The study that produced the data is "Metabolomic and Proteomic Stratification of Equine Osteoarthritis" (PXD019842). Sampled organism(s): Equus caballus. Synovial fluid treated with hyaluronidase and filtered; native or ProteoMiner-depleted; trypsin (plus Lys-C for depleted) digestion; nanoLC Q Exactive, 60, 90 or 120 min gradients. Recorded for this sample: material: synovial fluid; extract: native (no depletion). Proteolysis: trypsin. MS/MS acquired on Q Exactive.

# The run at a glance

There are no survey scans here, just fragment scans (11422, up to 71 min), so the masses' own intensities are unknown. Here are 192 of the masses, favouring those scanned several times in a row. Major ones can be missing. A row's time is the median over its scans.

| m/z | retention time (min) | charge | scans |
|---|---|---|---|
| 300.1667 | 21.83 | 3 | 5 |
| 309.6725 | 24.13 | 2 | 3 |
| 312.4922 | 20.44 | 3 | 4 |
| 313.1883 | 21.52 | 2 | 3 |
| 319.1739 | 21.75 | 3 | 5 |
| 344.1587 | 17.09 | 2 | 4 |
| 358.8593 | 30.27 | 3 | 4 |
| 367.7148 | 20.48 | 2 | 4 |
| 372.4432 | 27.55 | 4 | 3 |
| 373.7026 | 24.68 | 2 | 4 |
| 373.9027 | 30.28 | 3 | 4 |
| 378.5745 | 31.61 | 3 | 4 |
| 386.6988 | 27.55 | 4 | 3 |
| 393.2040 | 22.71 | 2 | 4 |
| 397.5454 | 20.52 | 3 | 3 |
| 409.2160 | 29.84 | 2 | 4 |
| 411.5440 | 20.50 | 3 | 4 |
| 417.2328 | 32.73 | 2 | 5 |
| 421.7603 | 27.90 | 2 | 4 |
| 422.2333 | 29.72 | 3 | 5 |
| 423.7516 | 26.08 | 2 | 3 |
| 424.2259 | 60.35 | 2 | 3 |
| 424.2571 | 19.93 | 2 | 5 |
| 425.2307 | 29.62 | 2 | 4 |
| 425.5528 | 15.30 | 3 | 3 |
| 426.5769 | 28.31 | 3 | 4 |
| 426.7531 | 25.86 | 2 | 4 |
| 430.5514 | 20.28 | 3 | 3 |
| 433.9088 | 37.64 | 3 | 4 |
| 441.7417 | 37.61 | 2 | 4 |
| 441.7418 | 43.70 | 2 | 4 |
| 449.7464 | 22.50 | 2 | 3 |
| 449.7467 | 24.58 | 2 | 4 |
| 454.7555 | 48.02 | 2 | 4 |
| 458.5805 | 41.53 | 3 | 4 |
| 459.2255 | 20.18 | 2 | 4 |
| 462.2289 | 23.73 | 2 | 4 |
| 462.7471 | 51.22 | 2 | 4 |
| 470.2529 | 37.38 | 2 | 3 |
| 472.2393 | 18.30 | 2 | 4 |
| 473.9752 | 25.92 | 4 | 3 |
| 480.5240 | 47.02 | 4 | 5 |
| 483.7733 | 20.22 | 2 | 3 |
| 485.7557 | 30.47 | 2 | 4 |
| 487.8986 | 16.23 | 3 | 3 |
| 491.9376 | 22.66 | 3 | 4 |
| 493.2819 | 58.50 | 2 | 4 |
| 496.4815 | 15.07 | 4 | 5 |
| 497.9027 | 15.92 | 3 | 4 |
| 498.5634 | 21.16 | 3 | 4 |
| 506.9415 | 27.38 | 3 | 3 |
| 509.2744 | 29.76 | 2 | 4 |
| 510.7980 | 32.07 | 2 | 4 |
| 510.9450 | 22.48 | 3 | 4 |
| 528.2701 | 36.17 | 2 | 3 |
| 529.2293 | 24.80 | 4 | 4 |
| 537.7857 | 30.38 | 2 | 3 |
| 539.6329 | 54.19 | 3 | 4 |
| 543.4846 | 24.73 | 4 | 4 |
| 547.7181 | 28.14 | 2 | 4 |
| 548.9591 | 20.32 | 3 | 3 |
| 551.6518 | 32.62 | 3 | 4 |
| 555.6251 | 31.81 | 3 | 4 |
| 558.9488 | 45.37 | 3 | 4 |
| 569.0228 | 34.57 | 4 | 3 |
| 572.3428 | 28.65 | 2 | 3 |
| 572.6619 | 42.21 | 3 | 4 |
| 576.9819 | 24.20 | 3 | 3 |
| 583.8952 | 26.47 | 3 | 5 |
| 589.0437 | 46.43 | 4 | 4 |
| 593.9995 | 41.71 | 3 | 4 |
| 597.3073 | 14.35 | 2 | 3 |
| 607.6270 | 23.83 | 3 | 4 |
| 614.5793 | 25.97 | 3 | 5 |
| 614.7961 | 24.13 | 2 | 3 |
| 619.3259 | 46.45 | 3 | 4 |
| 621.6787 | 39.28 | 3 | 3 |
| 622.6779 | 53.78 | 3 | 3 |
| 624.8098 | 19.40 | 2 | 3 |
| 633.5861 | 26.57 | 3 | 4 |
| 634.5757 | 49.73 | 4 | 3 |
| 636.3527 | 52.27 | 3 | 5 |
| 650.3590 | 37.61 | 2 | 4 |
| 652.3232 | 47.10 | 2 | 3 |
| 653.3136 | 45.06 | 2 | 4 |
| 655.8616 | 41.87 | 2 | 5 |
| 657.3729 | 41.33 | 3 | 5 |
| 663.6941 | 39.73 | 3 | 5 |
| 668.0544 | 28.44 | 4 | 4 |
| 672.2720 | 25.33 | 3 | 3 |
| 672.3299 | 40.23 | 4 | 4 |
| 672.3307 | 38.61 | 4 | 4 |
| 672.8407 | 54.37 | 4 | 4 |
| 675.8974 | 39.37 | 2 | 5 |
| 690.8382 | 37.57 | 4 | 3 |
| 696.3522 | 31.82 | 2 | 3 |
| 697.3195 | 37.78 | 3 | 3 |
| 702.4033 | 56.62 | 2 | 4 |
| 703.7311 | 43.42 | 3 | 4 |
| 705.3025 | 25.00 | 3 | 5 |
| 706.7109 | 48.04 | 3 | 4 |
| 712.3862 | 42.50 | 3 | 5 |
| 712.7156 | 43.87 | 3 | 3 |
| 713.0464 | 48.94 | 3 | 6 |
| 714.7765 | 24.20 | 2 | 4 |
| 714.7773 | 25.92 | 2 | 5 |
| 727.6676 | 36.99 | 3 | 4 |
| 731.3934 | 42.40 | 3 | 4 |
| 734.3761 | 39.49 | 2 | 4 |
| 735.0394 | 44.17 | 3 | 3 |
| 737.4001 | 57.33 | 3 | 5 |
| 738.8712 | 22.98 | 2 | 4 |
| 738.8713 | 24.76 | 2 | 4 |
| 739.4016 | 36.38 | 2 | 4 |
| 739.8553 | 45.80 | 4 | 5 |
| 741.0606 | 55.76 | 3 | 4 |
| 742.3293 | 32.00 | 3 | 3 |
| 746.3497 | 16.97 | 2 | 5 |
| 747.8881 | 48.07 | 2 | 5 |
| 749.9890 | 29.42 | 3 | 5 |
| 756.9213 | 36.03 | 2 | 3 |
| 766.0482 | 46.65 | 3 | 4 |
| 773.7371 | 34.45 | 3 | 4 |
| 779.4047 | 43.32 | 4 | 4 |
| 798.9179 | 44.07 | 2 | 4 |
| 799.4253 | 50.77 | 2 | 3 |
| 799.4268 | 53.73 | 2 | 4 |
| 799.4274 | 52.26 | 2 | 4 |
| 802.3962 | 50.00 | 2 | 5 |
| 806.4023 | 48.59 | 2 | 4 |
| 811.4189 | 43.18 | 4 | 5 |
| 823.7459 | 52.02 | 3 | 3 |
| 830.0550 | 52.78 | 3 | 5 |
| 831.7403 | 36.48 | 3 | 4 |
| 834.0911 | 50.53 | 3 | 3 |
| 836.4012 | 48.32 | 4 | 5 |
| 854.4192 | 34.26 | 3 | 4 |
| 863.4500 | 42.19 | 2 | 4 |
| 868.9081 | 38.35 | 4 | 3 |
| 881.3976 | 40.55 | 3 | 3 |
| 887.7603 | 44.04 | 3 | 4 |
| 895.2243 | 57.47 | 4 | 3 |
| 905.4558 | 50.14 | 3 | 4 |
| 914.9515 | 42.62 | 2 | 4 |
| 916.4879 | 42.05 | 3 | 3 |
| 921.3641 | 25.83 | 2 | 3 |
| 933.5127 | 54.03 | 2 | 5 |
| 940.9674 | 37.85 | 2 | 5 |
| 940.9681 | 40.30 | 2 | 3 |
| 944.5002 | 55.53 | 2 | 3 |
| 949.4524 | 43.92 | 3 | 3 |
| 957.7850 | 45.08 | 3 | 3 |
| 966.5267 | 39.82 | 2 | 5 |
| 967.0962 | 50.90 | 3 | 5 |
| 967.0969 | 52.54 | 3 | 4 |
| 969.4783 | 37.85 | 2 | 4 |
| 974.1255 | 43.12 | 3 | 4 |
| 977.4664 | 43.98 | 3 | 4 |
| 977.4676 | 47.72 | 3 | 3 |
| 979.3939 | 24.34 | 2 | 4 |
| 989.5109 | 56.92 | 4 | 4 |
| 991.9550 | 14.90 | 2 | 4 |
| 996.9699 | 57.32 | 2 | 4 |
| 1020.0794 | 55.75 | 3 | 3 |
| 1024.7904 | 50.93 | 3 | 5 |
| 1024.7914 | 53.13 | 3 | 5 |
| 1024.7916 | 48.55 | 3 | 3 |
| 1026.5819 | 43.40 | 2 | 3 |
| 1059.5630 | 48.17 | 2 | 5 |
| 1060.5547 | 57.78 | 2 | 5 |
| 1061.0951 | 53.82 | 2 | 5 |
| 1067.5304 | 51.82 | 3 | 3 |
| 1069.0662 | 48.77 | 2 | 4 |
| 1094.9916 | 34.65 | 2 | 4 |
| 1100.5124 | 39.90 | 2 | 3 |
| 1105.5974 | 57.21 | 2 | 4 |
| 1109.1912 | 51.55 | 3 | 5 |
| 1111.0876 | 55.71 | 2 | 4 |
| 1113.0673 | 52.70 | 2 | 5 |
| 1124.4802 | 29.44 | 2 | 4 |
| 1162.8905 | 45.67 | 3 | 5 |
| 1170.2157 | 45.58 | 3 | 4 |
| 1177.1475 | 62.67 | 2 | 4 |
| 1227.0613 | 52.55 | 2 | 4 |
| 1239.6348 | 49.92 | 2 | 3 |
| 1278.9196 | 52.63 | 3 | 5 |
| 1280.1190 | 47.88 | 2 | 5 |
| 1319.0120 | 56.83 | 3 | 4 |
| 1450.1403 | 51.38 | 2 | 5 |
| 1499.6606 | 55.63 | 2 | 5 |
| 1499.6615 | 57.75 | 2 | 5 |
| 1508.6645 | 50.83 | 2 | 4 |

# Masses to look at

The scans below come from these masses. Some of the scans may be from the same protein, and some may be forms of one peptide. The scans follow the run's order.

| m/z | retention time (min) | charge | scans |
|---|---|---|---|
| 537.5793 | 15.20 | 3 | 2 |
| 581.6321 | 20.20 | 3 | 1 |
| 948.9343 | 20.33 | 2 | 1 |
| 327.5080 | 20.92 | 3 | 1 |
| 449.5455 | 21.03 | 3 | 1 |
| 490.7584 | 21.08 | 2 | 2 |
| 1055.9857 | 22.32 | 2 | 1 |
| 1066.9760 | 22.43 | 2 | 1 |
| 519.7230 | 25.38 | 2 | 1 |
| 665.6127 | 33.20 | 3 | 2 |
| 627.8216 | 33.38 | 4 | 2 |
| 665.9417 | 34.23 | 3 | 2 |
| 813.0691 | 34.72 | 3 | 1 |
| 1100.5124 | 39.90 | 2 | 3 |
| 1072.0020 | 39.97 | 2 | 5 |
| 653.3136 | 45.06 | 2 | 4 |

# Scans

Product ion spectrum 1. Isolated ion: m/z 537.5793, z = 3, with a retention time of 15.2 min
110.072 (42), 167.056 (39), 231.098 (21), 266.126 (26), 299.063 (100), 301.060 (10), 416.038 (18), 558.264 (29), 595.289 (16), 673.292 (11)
Best match: HQTVEQNTDGRNPD (90%)
Fragment annotation:
110.072 42 imm(H)
167.056 39 unassigned
231.098 21 y(2)+
266.126 26 b(2)+
299.063 100 unassigned
301.060 10 unassigned
416.038 18 unassigned
558.264 29 y(5)+
595.289 16 b(5)+
673.292 11 y(6)+

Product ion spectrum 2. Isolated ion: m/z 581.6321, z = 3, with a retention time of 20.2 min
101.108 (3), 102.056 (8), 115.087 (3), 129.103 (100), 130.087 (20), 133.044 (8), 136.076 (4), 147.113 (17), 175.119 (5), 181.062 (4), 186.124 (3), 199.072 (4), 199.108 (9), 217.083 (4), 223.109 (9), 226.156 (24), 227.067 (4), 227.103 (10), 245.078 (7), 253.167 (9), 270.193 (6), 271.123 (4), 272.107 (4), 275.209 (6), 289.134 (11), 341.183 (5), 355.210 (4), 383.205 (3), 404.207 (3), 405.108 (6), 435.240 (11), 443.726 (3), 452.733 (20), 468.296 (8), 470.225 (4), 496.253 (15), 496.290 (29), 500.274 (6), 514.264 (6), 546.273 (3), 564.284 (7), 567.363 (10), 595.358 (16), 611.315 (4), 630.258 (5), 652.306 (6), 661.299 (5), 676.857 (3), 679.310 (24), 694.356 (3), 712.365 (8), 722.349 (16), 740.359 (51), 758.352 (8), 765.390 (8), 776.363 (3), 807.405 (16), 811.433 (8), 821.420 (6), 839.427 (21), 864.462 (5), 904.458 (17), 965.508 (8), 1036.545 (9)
Best match: EDIRPEVPKDEC[Carbamidomethyl]KK (99%)
Fragment annotation:
101.108 3 imm(K)
102.056 8 a(1)+
115.087 3 unassigned
129.103 100 y(1)-H2O+
130.087 20 y(1)-NH3+
133.044 8 imm(C(cam))
136.076 4 unassigned
147.113 17 y(1)+
175.119 5 unassigned
181.062 4 unassigned
186.124 3 unassigned
199.072 4 unassigned
199.108 9 int PE-CO
217.083 4 a(2)+
223.109 9 unassigned
226.156 24 int PK
227.067 4 b(2)-H2O+
227.103 10 int PE
245.078 7 b(2)+
253.167 9 unassigned
270.193 6 int IR
271.123 4 unassigned
272.107 4 unassigned
275.209 6 y(2)+
289.134 11 int C[Carbamidomethyl]K
341.183 5 int PKD
355.210 4 unassigned
383.205 3 int RPE
404.207 3 y(6)++
405.108 6 int DEC[Carbamidomethyl]
435.240 11 y(3)+
443.726 3 y(7)-H2O++
452.733 20 y(7)++
468.296 8 unassigned
470.225 4 int PKDE
496.253 15 b(4)-H2O+
496.290 29 int IRPE
500.274 6 y(12)+++
514.264 6 b(4)+
546.273 3 y(4)-H2O+
564.284 7 y(4)+
567.363 10 unassigned
595.358 16 unassigned
611.315 4 b(5)+
630.258 5 int PKDEC[Carbamidomethyl]
652.306 6 unassigned
661.299 5 y(5)-H2O+
676.857 3 unassigned
679.310 24 y(5)+
694.356 3 unassigned
712.365 8 a(6)+
722.349 16 b(6)-H2O+
740.359 51 b(6)+
758.352 8 int PKDEC[Carbamidomethyl]K
765.390 8 unassigned
776.363 3 unassigned
807.405 16 y(6)+
811.433 8 a(7)+
821.420 6 b(7)-H2O+
839.427 21 b(7)+
864.462 5 unassigned
904.458 17 y(7)+
965.508 8 unassigned
1036.545 9 unassigned

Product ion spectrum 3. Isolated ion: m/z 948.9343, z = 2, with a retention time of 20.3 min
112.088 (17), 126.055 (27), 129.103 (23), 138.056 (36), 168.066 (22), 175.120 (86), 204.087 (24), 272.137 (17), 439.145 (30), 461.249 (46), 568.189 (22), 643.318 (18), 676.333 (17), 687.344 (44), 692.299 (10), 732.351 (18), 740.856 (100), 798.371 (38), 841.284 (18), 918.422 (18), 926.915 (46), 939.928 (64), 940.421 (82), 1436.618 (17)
Best match: ATEDEGSEQKIPEATNR with a sodium ion in place of a proton (+21.982 Da) (unlocalised) (40%)
Fragment annotation:
112.088 17 imm(R-NH3)
126.055 27 unassigned
129.103 23 unassigned
138.056 36 unassigned
168.066 22 unassigned
175.120 86 y(1)+
204.087 24 unassigned
272.137 17 y(2)-NH3+
439.145 30 b(4)+
461.249 46 y(4)+
568.189 22 b(5)+
643.318 18 unassigned
676.333 17 unassigned
687.344 44 y(6)+
692.299 10 unassigned
732.351 18 unassigned
740.856 100 unassigned
798.371 38 unassigned
841.284 18 b(8)+
918.422 18 unassigned
926.915 46 unassigned
939.928 64 precursor-H2O++
940.421 82 precursor-NH3++
1436.618 17 b(13)+

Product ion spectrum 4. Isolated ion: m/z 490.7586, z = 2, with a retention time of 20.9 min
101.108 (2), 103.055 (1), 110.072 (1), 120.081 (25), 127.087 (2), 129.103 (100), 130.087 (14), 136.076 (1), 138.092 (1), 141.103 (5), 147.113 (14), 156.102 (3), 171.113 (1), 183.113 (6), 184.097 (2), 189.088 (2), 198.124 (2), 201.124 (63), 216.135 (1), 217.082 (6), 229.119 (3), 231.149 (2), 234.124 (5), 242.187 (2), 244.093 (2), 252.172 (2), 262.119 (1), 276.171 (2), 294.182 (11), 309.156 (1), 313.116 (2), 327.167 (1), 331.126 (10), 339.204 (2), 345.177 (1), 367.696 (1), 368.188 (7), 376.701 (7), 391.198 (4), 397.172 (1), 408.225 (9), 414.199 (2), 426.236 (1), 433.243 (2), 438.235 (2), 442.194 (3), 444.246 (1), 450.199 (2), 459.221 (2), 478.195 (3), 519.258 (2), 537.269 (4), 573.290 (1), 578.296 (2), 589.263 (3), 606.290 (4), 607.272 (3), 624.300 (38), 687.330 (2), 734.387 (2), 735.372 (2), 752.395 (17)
Best match: DLKSENFK (99%)
Fragment annotation:
101.108 2 imm(K)
103.055 1 unassigned
110.072 1 unassigned
120.081 25 imm(F)
127.087 2 unassigned
129.103 100 y(1)-H2O+
130.087 14 y(1)-NH3+
136.076 1 unassigned
138.092 1 unassigned
141.103 5 unassigned
147.113 14 y(1)+
156.102 3 unassigned
171.113 1 unassigned
183.113 6 unassigned
184.097 2 unassigned
189.088 2 int SE-CO
198.124 2 int KS-H2O
201.124 63 a(2)+
216.135 1 int KS
217.082 6 int SE
229.119 3 b(2)+
231.149 2 unassigned
234.124 5 int NF-CO
242.187 2 int LK
244.093 2 int EN
252.172 2 unassigned
262.119 1 int NF
276.171 2 y(2)-H2O+
294.182 11 y(2)+
309.156 1 unassigned
313.116 2 int SEN-H2O
327.167 1 int KSE-H2O
331.126 10 int SEN
339.204 2 b(3)-H2O+
345.177 1 int KSE
367.696 1 y(6)-H2O++
368.188 7 y(6)-NH3++
376.701 7 y(6)++
391.198 4 y(3)-NH3+
397.172 1 unassigned
408.225 9 y(3)+
414.199 2 unassigned
426.236 1 b(4)-H2O+
433.243 2 y(7)++
438.235 2 unassigned
442.194 3 unassigned
444.246 1 b(4)+
450.199 2 unassigned
459.221 2 int KSEN
478.195 3 int SENF
519.258 2 y(4)-H2O+
537.269 4 y(4)+
573.290 1 b(5)+
578.296 2 unassigned
589.263 3 unassigned
606.290 4 y(5)-H2O+
607.272 3 y(5)-NH3+
624.300 38 y(5)+
687.330 2 b(6)+
734.387 2 y(6)-H2O+
735.372 2 y(6)-NH3+
752.395 17 y(6)+

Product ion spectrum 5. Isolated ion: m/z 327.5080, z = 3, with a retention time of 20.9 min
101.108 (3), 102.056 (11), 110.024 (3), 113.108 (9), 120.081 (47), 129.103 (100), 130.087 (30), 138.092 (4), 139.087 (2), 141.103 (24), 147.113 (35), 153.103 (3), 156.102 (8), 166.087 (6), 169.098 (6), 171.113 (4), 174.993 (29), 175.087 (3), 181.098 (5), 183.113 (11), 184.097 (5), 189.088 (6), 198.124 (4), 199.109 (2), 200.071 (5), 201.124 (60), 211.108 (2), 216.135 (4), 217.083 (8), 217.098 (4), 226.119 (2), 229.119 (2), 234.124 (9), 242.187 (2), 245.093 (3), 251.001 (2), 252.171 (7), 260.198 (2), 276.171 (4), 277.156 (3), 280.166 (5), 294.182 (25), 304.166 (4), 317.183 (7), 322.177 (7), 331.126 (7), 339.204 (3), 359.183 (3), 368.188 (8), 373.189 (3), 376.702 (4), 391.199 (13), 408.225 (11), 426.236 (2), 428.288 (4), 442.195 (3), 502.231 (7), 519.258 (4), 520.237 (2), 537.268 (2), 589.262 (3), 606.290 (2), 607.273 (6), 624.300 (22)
Same neutral mass as scan 4, in a different charge state and at about the same time. The peaks in common include that scan's b(2)+, y(1)+, y(2)+, y(3)+, y(4)+, y(5)+ and y(6)++.
Best match: DLKSENFK (99%)
Fragment annotation:
101.108 3 imm(K)
102.056 11 imm(E)
110.024 3 unassigned
113.108 9 unassigned
120.081 47 imm(F)
129.103 100 y(1)-H2O+
130.087 30 y(1)-NH3+
138.092 4 unassigned
139.087 2 unassigned
141.103 24 unassigned
147.113 35 y(1)+
153.103 3 unassigned
156.102 8 unassigned
166.087 6 unassigned
169.098 6 unassigned
171.113 4 unassigned
174.993 29 unassigned
175.087 3 unassigned
181.098 5 unassigned
183.113 11 unassigned
184.097 5 unassigned
189.088 6 int SE-CO
198.124 4 int KS-H2O
199.109 2 unassigned
200.071 5 unassigned
201.124 60 a(2)+
211.108 2 b(2)-H2O+
216.135 4 int KS
217.083 8 int SE
217.098 4 unassigned
226.119 2 unassigned
229.119 2 b(2)+
234.124 9 unassigned
242.187 2 int LK
245.093 3 unassigned
251.001 2 unassigned
252.171 7 unassigned
260.198 2 unassigned
276.171 4 y(2)-H2O+
277.156 3 y(2)-NH3+
280.166 5 unassigned
294.182 25 y(2)+
304.166 4 unassigned
317.183 7 unassigned
322.177 7 unassigned
331.126 7 int SEN
339.204 3 b(3)-H2O+
359.183 3 unassigned
368.188 8 y(6)-NH3++
373.189 3 unassigned
376.702 4 y(6)++
391.199 13 y(3)-NH3+
408.225 11 y(3)+
426.236 2 b(4)-H2O+
428.288 4 unassigned
442.195 3 unassigned
502.231 7 unassigned
519.258 4 y(4)-H2O+
520.237 2 y(4)-NH3+
537.268 2 y(4)+
589.262 3 unassigned
606.290 2 y(5)-H2O+
607.273 6 y(5)-NH3+
624.300 22 y(5)+

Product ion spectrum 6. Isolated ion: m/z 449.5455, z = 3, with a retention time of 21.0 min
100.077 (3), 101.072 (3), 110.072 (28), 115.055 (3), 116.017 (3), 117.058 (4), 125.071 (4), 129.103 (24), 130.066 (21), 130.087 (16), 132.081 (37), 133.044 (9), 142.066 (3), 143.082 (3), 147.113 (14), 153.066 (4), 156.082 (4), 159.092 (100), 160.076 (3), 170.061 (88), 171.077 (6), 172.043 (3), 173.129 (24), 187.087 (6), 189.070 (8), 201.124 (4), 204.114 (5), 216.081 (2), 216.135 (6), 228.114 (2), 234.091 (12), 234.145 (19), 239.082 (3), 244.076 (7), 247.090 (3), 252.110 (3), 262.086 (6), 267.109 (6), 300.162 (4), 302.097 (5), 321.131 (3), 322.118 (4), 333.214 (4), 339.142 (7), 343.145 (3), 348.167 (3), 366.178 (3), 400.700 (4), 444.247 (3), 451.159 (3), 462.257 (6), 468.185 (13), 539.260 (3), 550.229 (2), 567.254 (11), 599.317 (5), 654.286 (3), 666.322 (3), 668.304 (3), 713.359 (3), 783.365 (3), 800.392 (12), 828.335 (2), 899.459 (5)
Best match: WC[Carbamidomethyl]TVSNHEVSK (99%)
Fragment annotation:
100.077 3 unassigned
101.072 3 unassigned
110.072 28 imm(H)
115.055 3 unassigned
116.017 3 unassigned
117.058 4 unassigned
125.071 4 unassigned
129.103 24 y(1)-H2O+
130.066 21 unassigned
130.087 16 y(1)-NH3+
132.081 37 unassigned
133.044 9 imm(C(cam))
142.066 3 unassigned
143.082 3 unassigned
147.113 14 y(1)+
153.066 4 unassigned
156.082 4 unassigned
159.092 100 imm(W)
160.076 3 unassigned
170.061 88 unassigned
171.077 6 unassigned
172.043 3 unassigned
173.129 24 unassigned
187.087 6 unassigned
189.070 8 unassigned
201.124 4 unassigned
204.114 5 unassigned
216.081 2 unassigned
216.135 6 y(2)-H2O+
228.114 2 unassigned
234.091 12 unassigned
234.145 19 y(2)+
239.082 3 unassigned
244.076 7 unassigned
247.090 3 unassigned
252.110 3 unassigned
262.086 6 unassigned
267.109 6 unassigned
300.162 4 y(5)++
302.097 5 unassigned
321.131 3 int SNH-H2O
322.118 4 unassigned
333.214 4 y(3)+
339.142 7 int SNH
343.145 3 unassigned
348.167 3 int HEV-H2O
366.178 3 int HEV
400.700 4 y(7)++
444.247 3 y(4)-H2O+
451.159 3 unassigned
462.257 6 y(4)+
468.185 13 int SNHE
539.260 3 unassigned
550.229 2 unassigned
567.254 11 unassigned
599.317 5 y(5)+
654.286 3 unassigned
666.322 3 unassigned
668.304 3 unassigned
713.359 3 y(6)+
783.365 3 y(7)-NH3+
800.392 12 y(7)+
828.335 2 unassigned
899.459 5 y(8)+

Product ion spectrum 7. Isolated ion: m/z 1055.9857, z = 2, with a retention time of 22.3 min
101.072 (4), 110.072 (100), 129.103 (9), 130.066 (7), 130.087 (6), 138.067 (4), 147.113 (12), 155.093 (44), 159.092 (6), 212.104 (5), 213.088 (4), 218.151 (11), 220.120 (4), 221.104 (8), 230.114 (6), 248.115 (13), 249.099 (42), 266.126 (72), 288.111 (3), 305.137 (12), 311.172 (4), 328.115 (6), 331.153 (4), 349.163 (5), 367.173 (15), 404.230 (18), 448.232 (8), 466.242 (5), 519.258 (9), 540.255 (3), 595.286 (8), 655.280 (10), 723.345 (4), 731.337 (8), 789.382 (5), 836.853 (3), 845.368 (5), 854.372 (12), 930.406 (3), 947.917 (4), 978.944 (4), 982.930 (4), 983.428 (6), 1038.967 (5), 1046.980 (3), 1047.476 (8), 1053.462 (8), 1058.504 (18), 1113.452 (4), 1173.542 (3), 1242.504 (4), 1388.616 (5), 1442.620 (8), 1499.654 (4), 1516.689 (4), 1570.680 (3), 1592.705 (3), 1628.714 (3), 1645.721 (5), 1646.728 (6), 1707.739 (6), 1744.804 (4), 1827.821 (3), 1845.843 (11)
Compared with scan 1, this peptide measures about 500.24 Da heavier. Recurring here: that scan's b(2)+ and b(5)+. Shifted by that mass: that scan's y(2)+ to 731.34 (y(6)+ here), y(5)+ to 1058.50 (y(9)+ here), y(6)+ to 1173.54 (y(10)+ here).
Best match: HQTVEQNTDGRNPDDWAK (99%)
Fragment annotation:
101.072 4 imm(Q)
110.072 100 imm(H)
129.103 9 y(1)-H2O+
130.066 7 unassigned
130.087 6 y(1)-NH3+
138.067 4 unassigned
147.113 12 y(1)+
155.093 44 unassigned
159.092 6 imm(W)
212.104 5 int NP
213.088 4 int PD
218.151 11 y(2)+
220.120 4 unassigned
221.104 8 unassigned
230.114 6 int QT
248.115 13 b(2)-H2O+
249.099 42 b(2)-NH3+
266.126 72 b(2)+
288.111 3 unassigned
305.137 12 unassigned
311.172 4 unassigned
328.115 6 int PDD
331.153 4 unassigned
349.163 5 b(3)-H2O+
367.173 15 b(3)+
404.230 18 y(3)+
448.232 8 b(4)-H2O+
466.242 5 b(4)+
519.258 9 y(4)+
540.255 3 unassigned
595.286 8 b(5)+
655.280 10 unassigned
723.345 4 b(6)+
731.337 8 y(6)+
789.382 5 unassigned
836.853 3 unassigned
845.368 5 unassigned
854.372 12 b(15)++
930.406 3 unassigned
947.917 4 unassigned
978.944 4 y(17)-NH3++
982.930 4 b(17)++
983.428 6 b(17)++ isotope
1038.967 5 unassigned
1046.980 3 precursor-H2O++
1047.476 8 precursor-NH3++
1053.462 8 b(9)+
1058.504 18 y(9)+
1113.452 4 unassigned
1173.542 3 y(10)+
1242.504 4 unassigned
1388.616 5 y(12)+
1442.620 8 unassigned
1499.654 4 y(13)-NH3+
1516.689 4 y(13)+
1570.680 3 unassigned
1592.705 3 b(14)+
1628.714 3 unassigned
1645.721 5 y(14)+
1646.728 6 y(14)+ isotope
1707.739 6 b(15)+
1744.804 4 y(15)+
1827.821 3 y(16)-H2O+
1845.843 11 y(16)+

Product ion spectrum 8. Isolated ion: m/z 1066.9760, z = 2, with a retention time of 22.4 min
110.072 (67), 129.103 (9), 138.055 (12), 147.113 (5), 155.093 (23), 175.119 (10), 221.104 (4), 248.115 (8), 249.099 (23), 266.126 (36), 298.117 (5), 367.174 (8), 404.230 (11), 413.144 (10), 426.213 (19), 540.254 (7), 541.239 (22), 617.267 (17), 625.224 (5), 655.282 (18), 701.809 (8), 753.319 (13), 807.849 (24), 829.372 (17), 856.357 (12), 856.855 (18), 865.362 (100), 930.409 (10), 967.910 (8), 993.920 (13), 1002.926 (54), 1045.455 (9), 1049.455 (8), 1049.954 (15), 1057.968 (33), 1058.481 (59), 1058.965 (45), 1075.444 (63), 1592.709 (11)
Best match: HQTVEQNTDGRNPDDWAK with a sodium ion in place of a proton (+21.982 Da); the site is not settled (40%)
Fragment annotation:
110.072 67 imm(H)
129.103 9 y(1)-H2O+
138.055 12 unassigned
147.113 5 y(1)+
155.093 23 unassigned
175.119 10 unassigned
221.104 4 unassigned
248.115 8 b(2)-H2O+
249.099 23 b(2)-NH3+
266.126 36 b(2)+
298.117 5 unassigned
367.174 8 b(3)+
404.230 11 y(3)+
413.144 10 unassigned
426.213 19 unassigned
540.254 7 unassigned
541.239 22 unassigned
617.267 17 b(5)+
625.224 5 unassigned
655.282 18 unassigned
701.809 8 b(12)++
753.319 13 unassigned
807.849 24 b(14)++
829.372 17 unassigned
856.357 12 b(15)-H2O++
856.855 18 b(15)-NH3++
865.362 100 b(15)++
930.409 10 unassigned
967.910 8 unassigned
993.920 13 b(17)++
1002.926 54 unassigned
1045.455 9 unassigned
1049.455 8 unassigned
1049.954 15 unassigned
1057.968 33 precursor-H2O++
1058.481 59 unassigned
1058.965 45 unassigned
1075.444 63 b(9)+
1592.709 11 unassigned

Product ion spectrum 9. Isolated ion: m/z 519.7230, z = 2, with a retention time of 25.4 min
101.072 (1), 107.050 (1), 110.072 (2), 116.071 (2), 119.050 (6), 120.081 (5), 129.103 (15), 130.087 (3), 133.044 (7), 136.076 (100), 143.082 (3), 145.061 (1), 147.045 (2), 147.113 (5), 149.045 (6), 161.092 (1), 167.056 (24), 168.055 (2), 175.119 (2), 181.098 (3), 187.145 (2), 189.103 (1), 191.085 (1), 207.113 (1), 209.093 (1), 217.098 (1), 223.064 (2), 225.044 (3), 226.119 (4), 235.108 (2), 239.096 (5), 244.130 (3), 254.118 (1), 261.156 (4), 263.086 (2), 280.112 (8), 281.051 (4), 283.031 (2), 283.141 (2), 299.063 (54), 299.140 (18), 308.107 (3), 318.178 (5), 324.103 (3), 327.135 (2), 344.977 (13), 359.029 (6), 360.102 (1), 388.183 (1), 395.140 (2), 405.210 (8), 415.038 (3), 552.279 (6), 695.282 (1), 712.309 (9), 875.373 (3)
Best match: YYC[Carbamidomethyl]FSGNK (99%)
Fragment annotation:
101.072 1 unassigned
107.050 1 unassigned
110.072 2 unassigned
116.071 2 unassigned
119.050 6 unassigned
120.081 5 imm(F)
129.103 15 y(1)-H2O+
130.087 3 y(1)-NH3+
133.044 7 imm(C(cam))
136.076 100 imm(Y)
143.082 3 unassigned
145.061 1 int SG
147.045 2 unassigned
147.113 5 y(1)+
149.045 6 unassigned
161.092 1 unassigned
167.056 24 unassigned
168.055 2 unassigned
175.119 2 unassigned
181.098 3 unassigned
187.145 2 unassigned
189.103 1 unassigned
191.085 1 unassigned
207.113 1 int FS-CO
209.093 1 unassigned
217.098 1 int FS-H2O
223.064 2 unassigned
225.044 3 unassigned
226.119 4 unassigned
235.108 2 int FS
239.096 5 unassigned
244.130 3 y(2)-NH3+
254.118 1 unassigned
261.156 4 y(2)+
263.086 2 unassigned
280.112 8 int C[Carbamidomethyl]F-CO
281.051 4 unassigned
283.031 2 unassigned
283.141 2 unassigned
299.063 54 unassigned
299.140 18 a(2)+
308.107 3 int C[Carbamidomethyl]F
318.178 5 y(3)+
324.103 3 int YC[Carbamidomethyl]
327.135 2 b(2)+
344.977 13 unassigned
359.029 6 unassigned
360.102 1 unassigned
388.183 1 y(4)-NH3+
395.140 2 int C[Carbamidomethyl]FS
405.210 8 y(4)+
415.038 3 unassigned
552.279 6 y(5)+
695.282 1 y(6)-NH3+
712.309 9 y(6)+
875.373 3 y(7)+

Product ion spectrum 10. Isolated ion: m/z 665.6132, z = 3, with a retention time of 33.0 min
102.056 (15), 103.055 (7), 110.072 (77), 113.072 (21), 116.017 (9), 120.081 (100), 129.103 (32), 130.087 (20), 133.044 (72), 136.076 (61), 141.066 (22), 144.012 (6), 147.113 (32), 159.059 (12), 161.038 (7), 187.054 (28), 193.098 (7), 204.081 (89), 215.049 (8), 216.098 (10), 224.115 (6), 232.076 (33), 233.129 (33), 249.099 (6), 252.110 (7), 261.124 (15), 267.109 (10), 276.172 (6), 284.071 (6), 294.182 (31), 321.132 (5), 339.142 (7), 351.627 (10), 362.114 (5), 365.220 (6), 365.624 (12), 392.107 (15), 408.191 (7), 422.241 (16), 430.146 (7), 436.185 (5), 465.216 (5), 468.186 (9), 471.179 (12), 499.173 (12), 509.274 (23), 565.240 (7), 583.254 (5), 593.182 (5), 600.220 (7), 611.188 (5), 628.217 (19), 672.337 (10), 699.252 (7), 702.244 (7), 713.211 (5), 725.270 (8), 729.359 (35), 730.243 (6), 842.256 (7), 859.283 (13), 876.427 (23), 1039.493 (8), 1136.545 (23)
Best match: C[Carbamidomethyl]AC[Carbamidomethyl]SNHEPYFGYSGAFK (99%)
Fragment annotation:
102.056 15 imm(E)
103.055 7 unassigned
110.072 77 imm(H)
113.072 21 unassigned
116.017 9 unassigned
120.081 100 imm(F)
129.103 32 y(1)-H2O+
130.087 20 y(1)-NH3+
133.044 72 a(1)+
136.076 61 imm(Y)
141.066 22 unassigned
144.012 6 unassigned
147.113 32 y(1)+
159.059 12 unassigned
161.038 7 unassigned
187.054 28 unassigned
193.098 7 unassigned
204.081 89 a(2)+
215.049 8 unassigned
216.098 10 int SGA
224.115 6 int NH-CO
232.076 33 b(2)+
233.129 33 int PY-CO
249.099 6 int HE-H2O
252.110 7 int NH
261.124 15 int PY
267.109 10 int HE
276.172 6 y(2)-H2O+
284.071 6 unassigned
294.182 31 y(2)+
321.132 5 int SNH-H2O
339.142 7 int SNH
351.627 10 unassigned
362.114 5 int C[Carbamidomethyl]SN
365.220 6 y(3)+
365.624 12 b(6)++
392.107 15 b(3)+
408.191 7 int PYF
422.241 16 y(4)+
430.146 7 b(7)++
436.185 5 unassigned
465.216 5 int PYFG
468.186 9 int SNHE
471.179 12 unassigned
499.173 12 int C[Carbamidomethyl]SNH
509.274 23 y(5)+
565.240 7 unassigned
583.254 5 unassigned
593.182 5 b(5)+
600.220 7 unassigned
611.188 5 unassigned
628.217 19 unassigned
672.337 10 y(6)+
699.252 7 unassigned
702.244 7 a(6)+
713.211 5 b(6)-NH3+
725.270 8 unassigned
729.359 35 y(7)+
730.243 6 b(6)+
842.256 7 b(7)-NH3+
859.283 13 b(7)+
876.427 23 y(8)+
1039.493 8 y(9)+
1136.545 23 y(10)+

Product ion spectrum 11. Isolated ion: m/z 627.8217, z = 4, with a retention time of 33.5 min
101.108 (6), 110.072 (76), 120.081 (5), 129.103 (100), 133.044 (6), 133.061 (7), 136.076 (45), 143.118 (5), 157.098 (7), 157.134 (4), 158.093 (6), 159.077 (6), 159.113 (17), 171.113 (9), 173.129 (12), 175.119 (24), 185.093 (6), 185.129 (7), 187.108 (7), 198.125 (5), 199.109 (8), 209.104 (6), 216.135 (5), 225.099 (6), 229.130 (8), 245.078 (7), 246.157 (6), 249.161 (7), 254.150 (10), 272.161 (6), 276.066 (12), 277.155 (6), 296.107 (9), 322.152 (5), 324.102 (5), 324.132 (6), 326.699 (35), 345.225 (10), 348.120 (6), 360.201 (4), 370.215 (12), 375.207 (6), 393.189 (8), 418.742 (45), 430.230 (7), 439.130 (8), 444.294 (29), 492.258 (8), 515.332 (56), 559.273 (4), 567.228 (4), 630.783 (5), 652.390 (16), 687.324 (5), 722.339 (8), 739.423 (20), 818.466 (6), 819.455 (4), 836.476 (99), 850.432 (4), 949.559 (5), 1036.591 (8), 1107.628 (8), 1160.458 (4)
Best match: KSVDEYKDC[Carbamidomethyl]YLASIPSHAVVAR (99%)
Fragment annotation:
101.108 6 a(1)+
110.072 76 imm(H)
120.081 5 unassigned
129.103 100 unassigned
133.044 6 imm(C(cam))
133.061 7 unassigned
136.076 45 imm(Y)
143.118 5 int AV-CO
157.098 7 int PS-CO
157.134 4 int LA-CO
158.093 6 y(1)-NH3+
159.077 6 int AS
159.113 17 int SV-CO
171.113 9 int AV
173.129 12 unassigned
175.119 24 y(1)+
185.093 6 int PS
185.129 7 int LA
187.108 7 int SV
198.125 5 b(2)-H2O+
199.109 8 b(2)-NH3+
209.104 6 int HA
216.135 5 b(2)+
225.099 6 int SH
229.130 8 y(2)-NH3+
245.078 7 int DE
246.157 6 y(2)+
249.161 7 int YL-CO
254.150 10 int LAS-H2O
272.161 6 int LAS
276.066 12 int DC[Carbamidomethyl]
277.155 6 int YL
296.107 9 int C[Carbamidomethyl]Y-CO
322.152 5 int PSH
324.102 5 int C[Carbamidomethyl]Y
324.132 6 unassigned
326.699 35 y(6)++
345.225 10 y(3)+
348.120 6 unassigned
360.201 4 unassigned
370.215 12 y(7)++
375.207 6 unassigned
393.189 8 int PSHA
418.742 45 y(8)++
430.230 7 b(4)+
439.130 8 int DC[Carbamidomethyl]Y
444.294 29 y(4)+
492.258 8 int PSHAV
515.332 56 y(5)+
559.273 4 b(5)+
567.228 4 int YKDC[Carbamidomethyl]
630.783 5 unassigned
652.390 16 y(6)+
687.324 5 unassigned
722.339 8 b(6)+
739.423 20 y(7)+
818.466 6 y(8)-H2O+
819.455 4 y(8)-NH3+
836.476 99 y(8)+
850.432 4 b(7)+
949.559 5 y(9)+
1036.591 8 y(10)+
1107.628 8 y(11)+
1160.458 4 unassigned

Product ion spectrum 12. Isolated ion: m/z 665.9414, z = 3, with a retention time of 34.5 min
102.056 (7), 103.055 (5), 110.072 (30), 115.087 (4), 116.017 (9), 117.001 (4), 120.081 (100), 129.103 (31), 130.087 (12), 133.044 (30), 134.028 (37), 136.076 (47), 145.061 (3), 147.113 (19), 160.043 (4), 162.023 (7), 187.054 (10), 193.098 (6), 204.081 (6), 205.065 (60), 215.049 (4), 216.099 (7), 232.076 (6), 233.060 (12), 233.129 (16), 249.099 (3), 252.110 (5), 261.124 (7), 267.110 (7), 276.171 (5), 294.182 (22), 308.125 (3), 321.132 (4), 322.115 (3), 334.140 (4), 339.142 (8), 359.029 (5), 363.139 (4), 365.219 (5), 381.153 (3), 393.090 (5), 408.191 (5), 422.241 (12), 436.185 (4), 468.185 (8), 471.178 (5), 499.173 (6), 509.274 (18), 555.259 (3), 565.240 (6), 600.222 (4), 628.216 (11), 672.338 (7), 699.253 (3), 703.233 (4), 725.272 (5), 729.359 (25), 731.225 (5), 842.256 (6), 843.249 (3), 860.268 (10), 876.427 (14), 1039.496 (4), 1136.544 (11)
Against scan 10, the neutral mass is about 0.98 Da heavier. Recurring here: that scan's y(3)+, y(4)+, y(5)+, y(6)+, y(7)+, y(8)+, y(9)+ and y(10)+. Shifted by that mass: scan 10's b(6)+ to 731.23, b(7)+ to 860.27.
Best match: C[Carbamidomethyl]AC[Carbamidomethyl]SN[Deamidated]HEPYFGYSGAFK (80%)
Fragment annotation:
102.056 7 imm(E)
103.055 5 unassigned
110.072 30 imm(H)
115.087 4 unassigned
116.017 9 unassigned
117.001 4 unassigned
120.081 100 imm(F)
129.103 31 y(1)-H2O+
130.087 12 y(1)-NH3+
133.044 30 a(1)+
134.028 37 unassigned
136.076 47 imm(Y)
145.061 3 int SG
147.113 19 y(1)+
160.043 4 unassigned
162.023 7 unassigned
187.054 10 unassigned
193.098 6 unassigned
204.081 6 a(2)+
205.065 60 unassigned
215.049 4 unassigned
216.099 7 int SGA
232.076 6 b(2)+
233.060 12 unassigned
233.129 16 int PY-CO
249.099 3 int HE-H2O
252.110 5 unassigned
261.124 7 int PY
267.110 7 int HE
276.171 5 y(2)-H2O+
294.182 22 y(2)+
308.125 3 int GYS
321.132 4 unassigned
322.115 3 unassigned
334.140 4 unassigned
339.142 8 unassigned
359.029 5 unassigned
363.139 4 unassigned
365.219 5 y(3)+
381.153 3 unassigned
393.090 5 unassigned
408.191 5 int PYF
422.241 12 y(4)+
436.185 4 unassigned
468.185 8 unassigned
471.178 5 unassigned
499.173 6 unassigned
509.274 18 y(5)+
555.259 3 unassigned
565.240 6 unassigned
600.222 4 unassigned
628.216 11 unassigned
672.338 7 y(6)+
699.253 3 unassigned
703.233 4 a(6)+
725.272 5 unassigned
729.359 25 y(7)+
731.225 5 b(6)+
842.256 6 b(7)-H2O+
843.249 3 b(7)-NH3+
860.268 10 b(7)+
876.427 14 y(8)+
1039.496 4 y(9)+
1136.544 11 y(10)+

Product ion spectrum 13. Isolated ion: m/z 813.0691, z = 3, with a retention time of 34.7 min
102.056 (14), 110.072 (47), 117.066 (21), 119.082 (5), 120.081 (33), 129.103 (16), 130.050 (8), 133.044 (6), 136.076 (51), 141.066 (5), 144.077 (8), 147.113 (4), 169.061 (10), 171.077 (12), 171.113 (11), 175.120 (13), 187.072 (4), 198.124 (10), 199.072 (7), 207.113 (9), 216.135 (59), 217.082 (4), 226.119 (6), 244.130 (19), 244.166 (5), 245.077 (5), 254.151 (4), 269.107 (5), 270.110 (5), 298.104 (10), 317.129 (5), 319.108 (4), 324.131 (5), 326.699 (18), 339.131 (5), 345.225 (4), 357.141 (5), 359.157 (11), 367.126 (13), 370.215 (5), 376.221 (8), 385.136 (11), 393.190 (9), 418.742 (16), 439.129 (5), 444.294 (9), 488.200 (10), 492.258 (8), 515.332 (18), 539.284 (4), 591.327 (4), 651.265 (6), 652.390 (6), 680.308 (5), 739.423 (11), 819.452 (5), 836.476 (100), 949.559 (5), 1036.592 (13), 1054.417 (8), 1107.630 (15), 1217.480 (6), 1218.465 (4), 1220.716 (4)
Compared with scan 11, this peptide measures about 71.07 Da lighter. Recurring here: scan 11's y(6)++, y(7)+, y(7)++, y(8)+, y(8)++, y(9)+, y(10)+ and y(11)+. Shifted by that mass: scan 11's b(4)+ to 359.16 (b(3)+ here), b(5)+ to 488.20 (b(4)+ here), b(6)+ to 651.27 (b(5)+ here).
Best match: [Carbamidomethyl]-SVDEYKDC[Carbamidomethyl]YLASIPSHAVVAR (75%)
Fragment annotation:
102.056 14 imm(E)
110.072 47 imm(H)
117.066 21 a(1)+
119.082 5 unassigned
120.081 33 unassigned
129.103 16 unassigned
130.050 8 unassigned
133.044 6 imm(C(cam))
136.076 51 imm(Y)
141.066 5 unassigned
144.077 8 unassigned
147.113 4 unassigned
169.061 10 unassigned
171.077 12 unassigned
171.113 11 int AV
175.120 13 y(1)+
187.072 4 unassigned
198.124 10 unassigned
199.072 7 unassigned
207.113 9 unassigned
216.135 59 a(2)+
217.082 4 int DE-CO
226.119 6 b(2)-H2O+
244.130 19 b(2)+
244.166 5 unassigned
245.077 5 int DE
254.151 4 unassigned
269.107 5 unassigned
270.110 5 unassigned
298.104 10 unassigned
317.129 5 unassigned
319.108 4 unassigned
324.131 5 unassigned
326.699 18 y(6)++
339.131 5 unassigned
345.225 4 y(3)+
357.141 5 unassigned
359.157 11 b(3)+
367.126 13 unassigned
370.215 5 y(7)++
376.221 8 unassigned
385.136 11 unassigned
393.190 9 int PSHA
418.742 16 y(8)++
439.129 5 int DC[Carbamidomethyl]Y
444.294 9 y(4)+
488.200 10 b(4)+
492.258 8 int PSHAV
515.332 18 y(5)+
539.284 4 unassigned
591.327 4 int PSHAVV
651.265 6 b(5)+
652.390 6 y(6)+
680.308 5 unassigned
739.423 11 y(7)+
819.452 5 y(8)-NH3+
836.476 100 y(8)+
949.559 5 y(9)+
1036.592 13 y(10)+
1054.417 8 b(8)+
1107.630 15 y(11)+
1217.480 6 b(9)+
1218.465 4 unassigned
1220.716 4 y(12)+

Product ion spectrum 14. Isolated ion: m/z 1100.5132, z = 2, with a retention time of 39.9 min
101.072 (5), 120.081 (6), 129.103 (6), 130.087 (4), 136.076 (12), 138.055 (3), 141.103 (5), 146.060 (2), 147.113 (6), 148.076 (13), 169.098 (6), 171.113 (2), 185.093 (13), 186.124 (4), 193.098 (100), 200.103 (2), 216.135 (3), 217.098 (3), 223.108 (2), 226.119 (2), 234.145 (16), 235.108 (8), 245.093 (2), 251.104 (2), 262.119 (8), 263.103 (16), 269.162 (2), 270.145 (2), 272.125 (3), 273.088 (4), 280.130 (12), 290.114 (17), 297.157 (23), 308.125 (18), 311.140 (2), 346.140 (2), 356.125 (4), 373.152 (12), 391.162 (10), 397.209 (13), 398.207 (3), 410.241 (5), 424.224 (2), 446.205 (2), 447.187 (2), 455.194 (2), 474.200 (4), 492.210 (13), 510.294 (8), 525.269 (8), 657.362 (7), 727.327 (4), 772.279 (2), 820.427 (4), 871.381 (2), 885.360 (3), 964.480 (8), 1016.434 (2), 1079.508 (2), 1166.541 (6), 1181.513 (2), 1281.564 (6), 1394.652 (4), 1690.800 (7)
Best match: [Carbamidomethyl]-YSTTPAQLDSDGSYFLYSK (70%)
Fragment annotation:
101.072 5 imm(Q)
120.081 6 imm(F)
129.103 6 y(1)-H2O+
130.087 4 y(1)-NH3+
136.076 12 imm(Y)
138.055 3 unassigned
141.103 5 int PA-CO
146.060 2 unassigned
147.113 6 y(1)+
148.076 13 unassigned
169.098 6 int PA
171.113 2 unassigned
185.093 13 unassigned
186.124 4 unassigned
193.098 100 a(1)+
200.103 2 int AQ
216.135 3 y(2)-H2O+
217.098 3 unassigned
223.108 2 int SY-CO
226.119 2 unassigned
234.145 16 y(2)+
235.108 8 unassigned
245.093 2 unassigned
251.104 2 int SY
262.119 8 unassigned
263.103 16 unassigned
269.162 2 unassigned
270.145 2 int TPA
272.125 3 unassigned
273.088 4 unassigned
280.130 12 a(2)+
290.114 17 b(2)-H2O+
297.157 23 int PAQ
308.125 18 b(2)+
311.140 2 int YF
346.140 2 unassigned
356.125 4 unassigned
373.152 12 unassigned
391.162 10 b(3)-H2O+
397.209 13 y(3)+
398.207 3 int TPAQ
410.241 5 int PAQL
424.224 2 int YFL
446.205 2 unassigned
447.187 2 unassigned
455.194 2 int GSYF
474.200 4 unassigned
492.210 13 b(4)-H2O+
510.294 8 y(4)+
525.269 8 int PAQLD
657.362 7 y(5)+
727.327 4 unassigned
772.279 2 unassigned
820.427 4 y(6)+
871.381 2 unassigned
885.360 3 unassigned
964.480 8 y(8)+
1016.434 2 unassigned
1079.508 2 y(9)+
1166.541 6 y(10)+
1181.513 2 unassigned
1281.564 6 y(11)+
1394.652 4 y(12)+
1690.800 7 y(15)+

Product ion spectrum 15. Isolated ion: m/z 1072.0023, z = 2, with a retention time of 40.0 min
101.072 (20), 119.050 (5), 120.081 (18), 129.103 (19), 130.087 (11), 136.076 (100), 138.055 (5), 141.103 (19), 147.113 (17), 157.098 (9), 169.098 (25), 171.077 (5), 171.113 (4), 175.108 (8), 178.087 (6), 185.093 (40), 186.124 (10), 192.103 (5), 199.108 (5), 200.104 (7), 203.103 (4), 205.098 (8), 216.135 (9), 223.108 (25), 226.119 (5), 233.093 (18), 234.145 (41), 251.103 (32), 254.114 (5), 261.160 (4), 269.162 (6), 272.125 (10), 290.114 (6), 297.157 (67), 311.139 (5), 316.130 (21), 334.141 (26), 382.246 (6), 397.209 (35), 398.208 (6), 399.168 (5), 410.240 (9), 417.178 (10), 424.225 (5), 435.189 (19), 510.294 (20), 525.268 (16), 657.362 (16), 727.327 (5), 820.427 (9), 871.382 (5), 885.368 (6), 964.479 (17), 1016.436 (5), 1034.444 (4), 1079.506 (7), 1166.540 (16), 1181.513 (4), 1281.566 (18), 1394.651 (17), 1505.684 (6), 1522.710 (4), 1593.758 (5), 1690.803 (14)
Best match: YSTTPAQLDSDGSYFLYSK (99%)
Fragment annotation:
101.072 20 imm(Q)
119.050 5 unassigned
120.081 18 imm(F)
129.103 19 y(1)-H2O+
130.087 11 y(1)-NH3+
136.076 100 imm(Y)
138.055 5 unassigned
141.103 19 int PA-CO
147.113 17 y(1)+
157.098 9 unassigned
169.098 25 int PA
171.077 5 unassigned
171.113 4 int TP-CO
175.108 8 int TT-CO
178.087 6 unassigned
185.093 40 int TT-H2O
186.124 10 unassigned
192.103 5 unassigned
199.108 5 int TP
200.104 7 int AQ
203.103 4 int TT
205.098 8 unassigned
216.135 9 y(2)-H2O+
223.108 25 a(2)+
226.119 5 unassigned
233.093 18 b(2)-H2O+
234.145 41 y(2)+
251.103 32 b(2)+
254.114 5 unassigned
261.160 4 int FL
269.162 6 unassigned
272.125 10 unassigned
290.114 6 unassigned
297.157 67 int PAQ
311.139 5 int YF
316.130 21 unassigned
334.141 26 b(3)-H2O+
382.246 6 unassigned
397.209 35 y(3)+
398.208 6 int TPAQ
399.168 5 unassigned
410.240 9 int PAQL
417.178 10 unassigned
424.225 5 int YFL
435.189 19 b(4)-H2O+
510.294 20 y(4)+
525.268 16 int PAQLD
657.362 16 y(5)+
727.327 5 unassigned
820.427 9 y(6)+
871.382 5 unassigned
885.368 6 unassigned
964.479 17 y(8)+
1016.436 5 unassigned
1034.444 4 unassigned
1079.506 7 y(9)+
1166.540 16 y(10)+
1181.513 4 unassigned
1281.566 18 y(11)+
1394.651 17 y(12)+
1505.684 6 y(13)-NH3+
1522.710 4 y(13)+
1593.758 5 y(14)+
1690.803 14 y(15)+

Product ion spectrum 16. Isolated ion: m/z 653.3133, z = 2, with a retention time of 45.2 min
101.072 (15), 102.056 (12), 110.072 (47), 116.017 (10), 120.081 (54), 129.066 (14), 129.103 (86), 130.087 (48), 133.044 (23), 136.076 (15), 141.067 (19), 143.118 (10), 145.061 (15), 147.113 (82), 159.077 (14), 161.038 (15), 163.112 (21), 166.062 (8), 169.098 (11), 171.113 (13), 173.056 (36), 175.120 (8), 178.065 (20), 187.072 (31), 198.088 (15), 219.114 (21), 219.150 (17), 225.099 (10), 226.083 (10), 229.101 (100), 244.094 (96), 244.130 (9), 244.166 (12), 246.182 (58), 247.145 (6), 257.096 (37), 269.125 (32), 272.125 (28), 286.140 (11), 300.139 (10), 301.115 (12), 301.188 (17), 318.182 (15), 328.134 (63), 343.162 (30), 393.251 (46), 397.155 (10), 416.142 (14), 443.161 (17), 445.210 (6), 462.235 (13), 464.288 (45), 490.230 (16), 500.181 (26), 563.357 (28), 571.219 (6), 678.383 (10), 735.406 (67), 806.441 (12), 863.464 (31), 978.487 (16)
Best match: C[Pyro-carbamidomethyl]LADGAGDVAFVK (75%)
Fragment annotation:
101.072 15 int GA-CO
102.056 12 unassigned
110.072 47 unassigned
116.017 10 a(1)+
120.081 54 imm(F)
129.066 14 int GA
129.103 86 y(1)-H2O+
130.087 48 y(1)-NH3+
133.044 23 unassigned
136.076 15 unassigned
141.067 19 unassigned
143.118 10 int VA-CO
145.061 15 int DG-CO
147.113 82 y(1)+
159.077 14 int AD-CO
161.038 15 unassigned
163.112 21 unassigned
166.062 8 unassigned
169.098 11 unassigned
171.113 13 int VA
173.056 36 int DG
175.120 8 unassigned
178.065 20 unassigned
187.072 31 int AD
198.088 15 unassigned
219.114 21 int AF
219.150 17 int FV-CO
225.099 10 unassigned
226.083 10 unassigned
229.101 100 a(2)+
244.094 96 int ADG
244.130 9 unassigned
244.166 12 unassigned
246.182 58 y(2)+
247.145 6 int FV
257.096 37 b(2)+
269.125 32 unassigned
272.125 28 int GDV
286.140 11 int DVA
300.139 10 a(3)+
301.115 12 int DGAG
301.188 17 unassigned
318.182 15 int VAF
328.134 63 b(3)+
343.162 30 int AGDV
393.251 46 y(3)+
397.155 10 unassigned
416.142 14 unassigned
443.161 17 b(4)+
445.210 6 unassigned
462.235 13 unassigned
464.288 45 y(4)+
490.230 16 unassigned
500.181 26 b(5)+
563.357 28 y(5)+
571.219 6 b(6)+
678.383 10 y(6)+
735.406 67 y(7)+
806.441 12 y(8)+
863.464 31 y(9)+
978.487 16 y(10)+

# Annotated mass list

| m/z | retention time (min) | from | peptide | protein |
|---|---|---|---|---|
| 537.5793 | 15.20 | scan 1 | HQTVEQNTDGRNPD | TF |
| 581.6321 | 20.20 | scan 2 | EDIRPEVPKDEC[Carbamidomethyl]KK | TF |
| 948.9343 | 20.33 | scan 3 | ATEDEGSEQKIPEATNR, carrying a sodium ion in place of a proton (+21.982 Da) at an undetermined site (only a guess) | SERPINC1, if the peptide is right |
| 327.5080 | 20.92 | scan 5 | DLKSENFK | TF |
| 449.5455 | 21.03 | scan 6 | WC[Carbamidomethyl]TVSNHEVSK | TF |
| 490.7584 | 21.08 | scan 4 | DLKSENFK | TF |
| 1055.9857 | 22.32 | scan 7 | HQTVEQNTDGRNPDDWAK | TF |
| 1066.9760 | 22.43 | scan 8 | HQTVEQNTDGRNPDDWAK plus a sodium ion in place of a proton (+21.982 Da), site not determined (only a guess) | TF, if the peptide is right |
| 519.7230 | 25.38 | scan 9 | YYC[Carbamidomethyl]FSGNK | HPX |
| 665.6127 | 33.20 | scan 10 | C[Carbamidomethyl]AC[Carbamidomethyl]SNHEPYFGYSGAFK | TF |
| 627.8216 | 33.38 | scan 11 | KSVDEYKDC[Carbamidomethyl]YLASIPSHAVVAR | TF |
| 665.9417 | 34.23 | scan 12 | C[Carbamidomethyl]AC[Carbamidomethyl]SN[Deamidated]HEPYFGYSGAFK (uncertain) | TF, if the peptide is right |
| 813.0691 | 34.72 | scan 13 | [Carbamidomethyl]-SVDEYKDC[Carbamidomethyl]YLASIPSHAVVAR (uncertain) | TF, if the peptide is right |
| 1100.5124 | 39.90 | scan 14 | [Carbamidomethyl]-YSTTPAQLDSDGSYFLYSK (uncertain) | IGHM, if the peptide is right |
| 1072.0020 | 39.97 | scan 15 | YSTTPAQLDSDGSYFLYSK | IGHM |
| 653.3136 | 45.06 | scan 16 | C[Pyro-carbamidomethyl]LADGAGDVAFVK (uncertain) | TF, if the peptide is right |

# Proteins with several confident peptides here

- Scans 1, 2, 4, 5, 6, 7, 10 and 11: 7 peptides of Serotransferrin (TF, P27425). These scans cover residues 25-35, 198-214, 254-275, 349-362 and 562-587 of its 706 residues. Scans 8, 12, 13 and 16 may belong here too.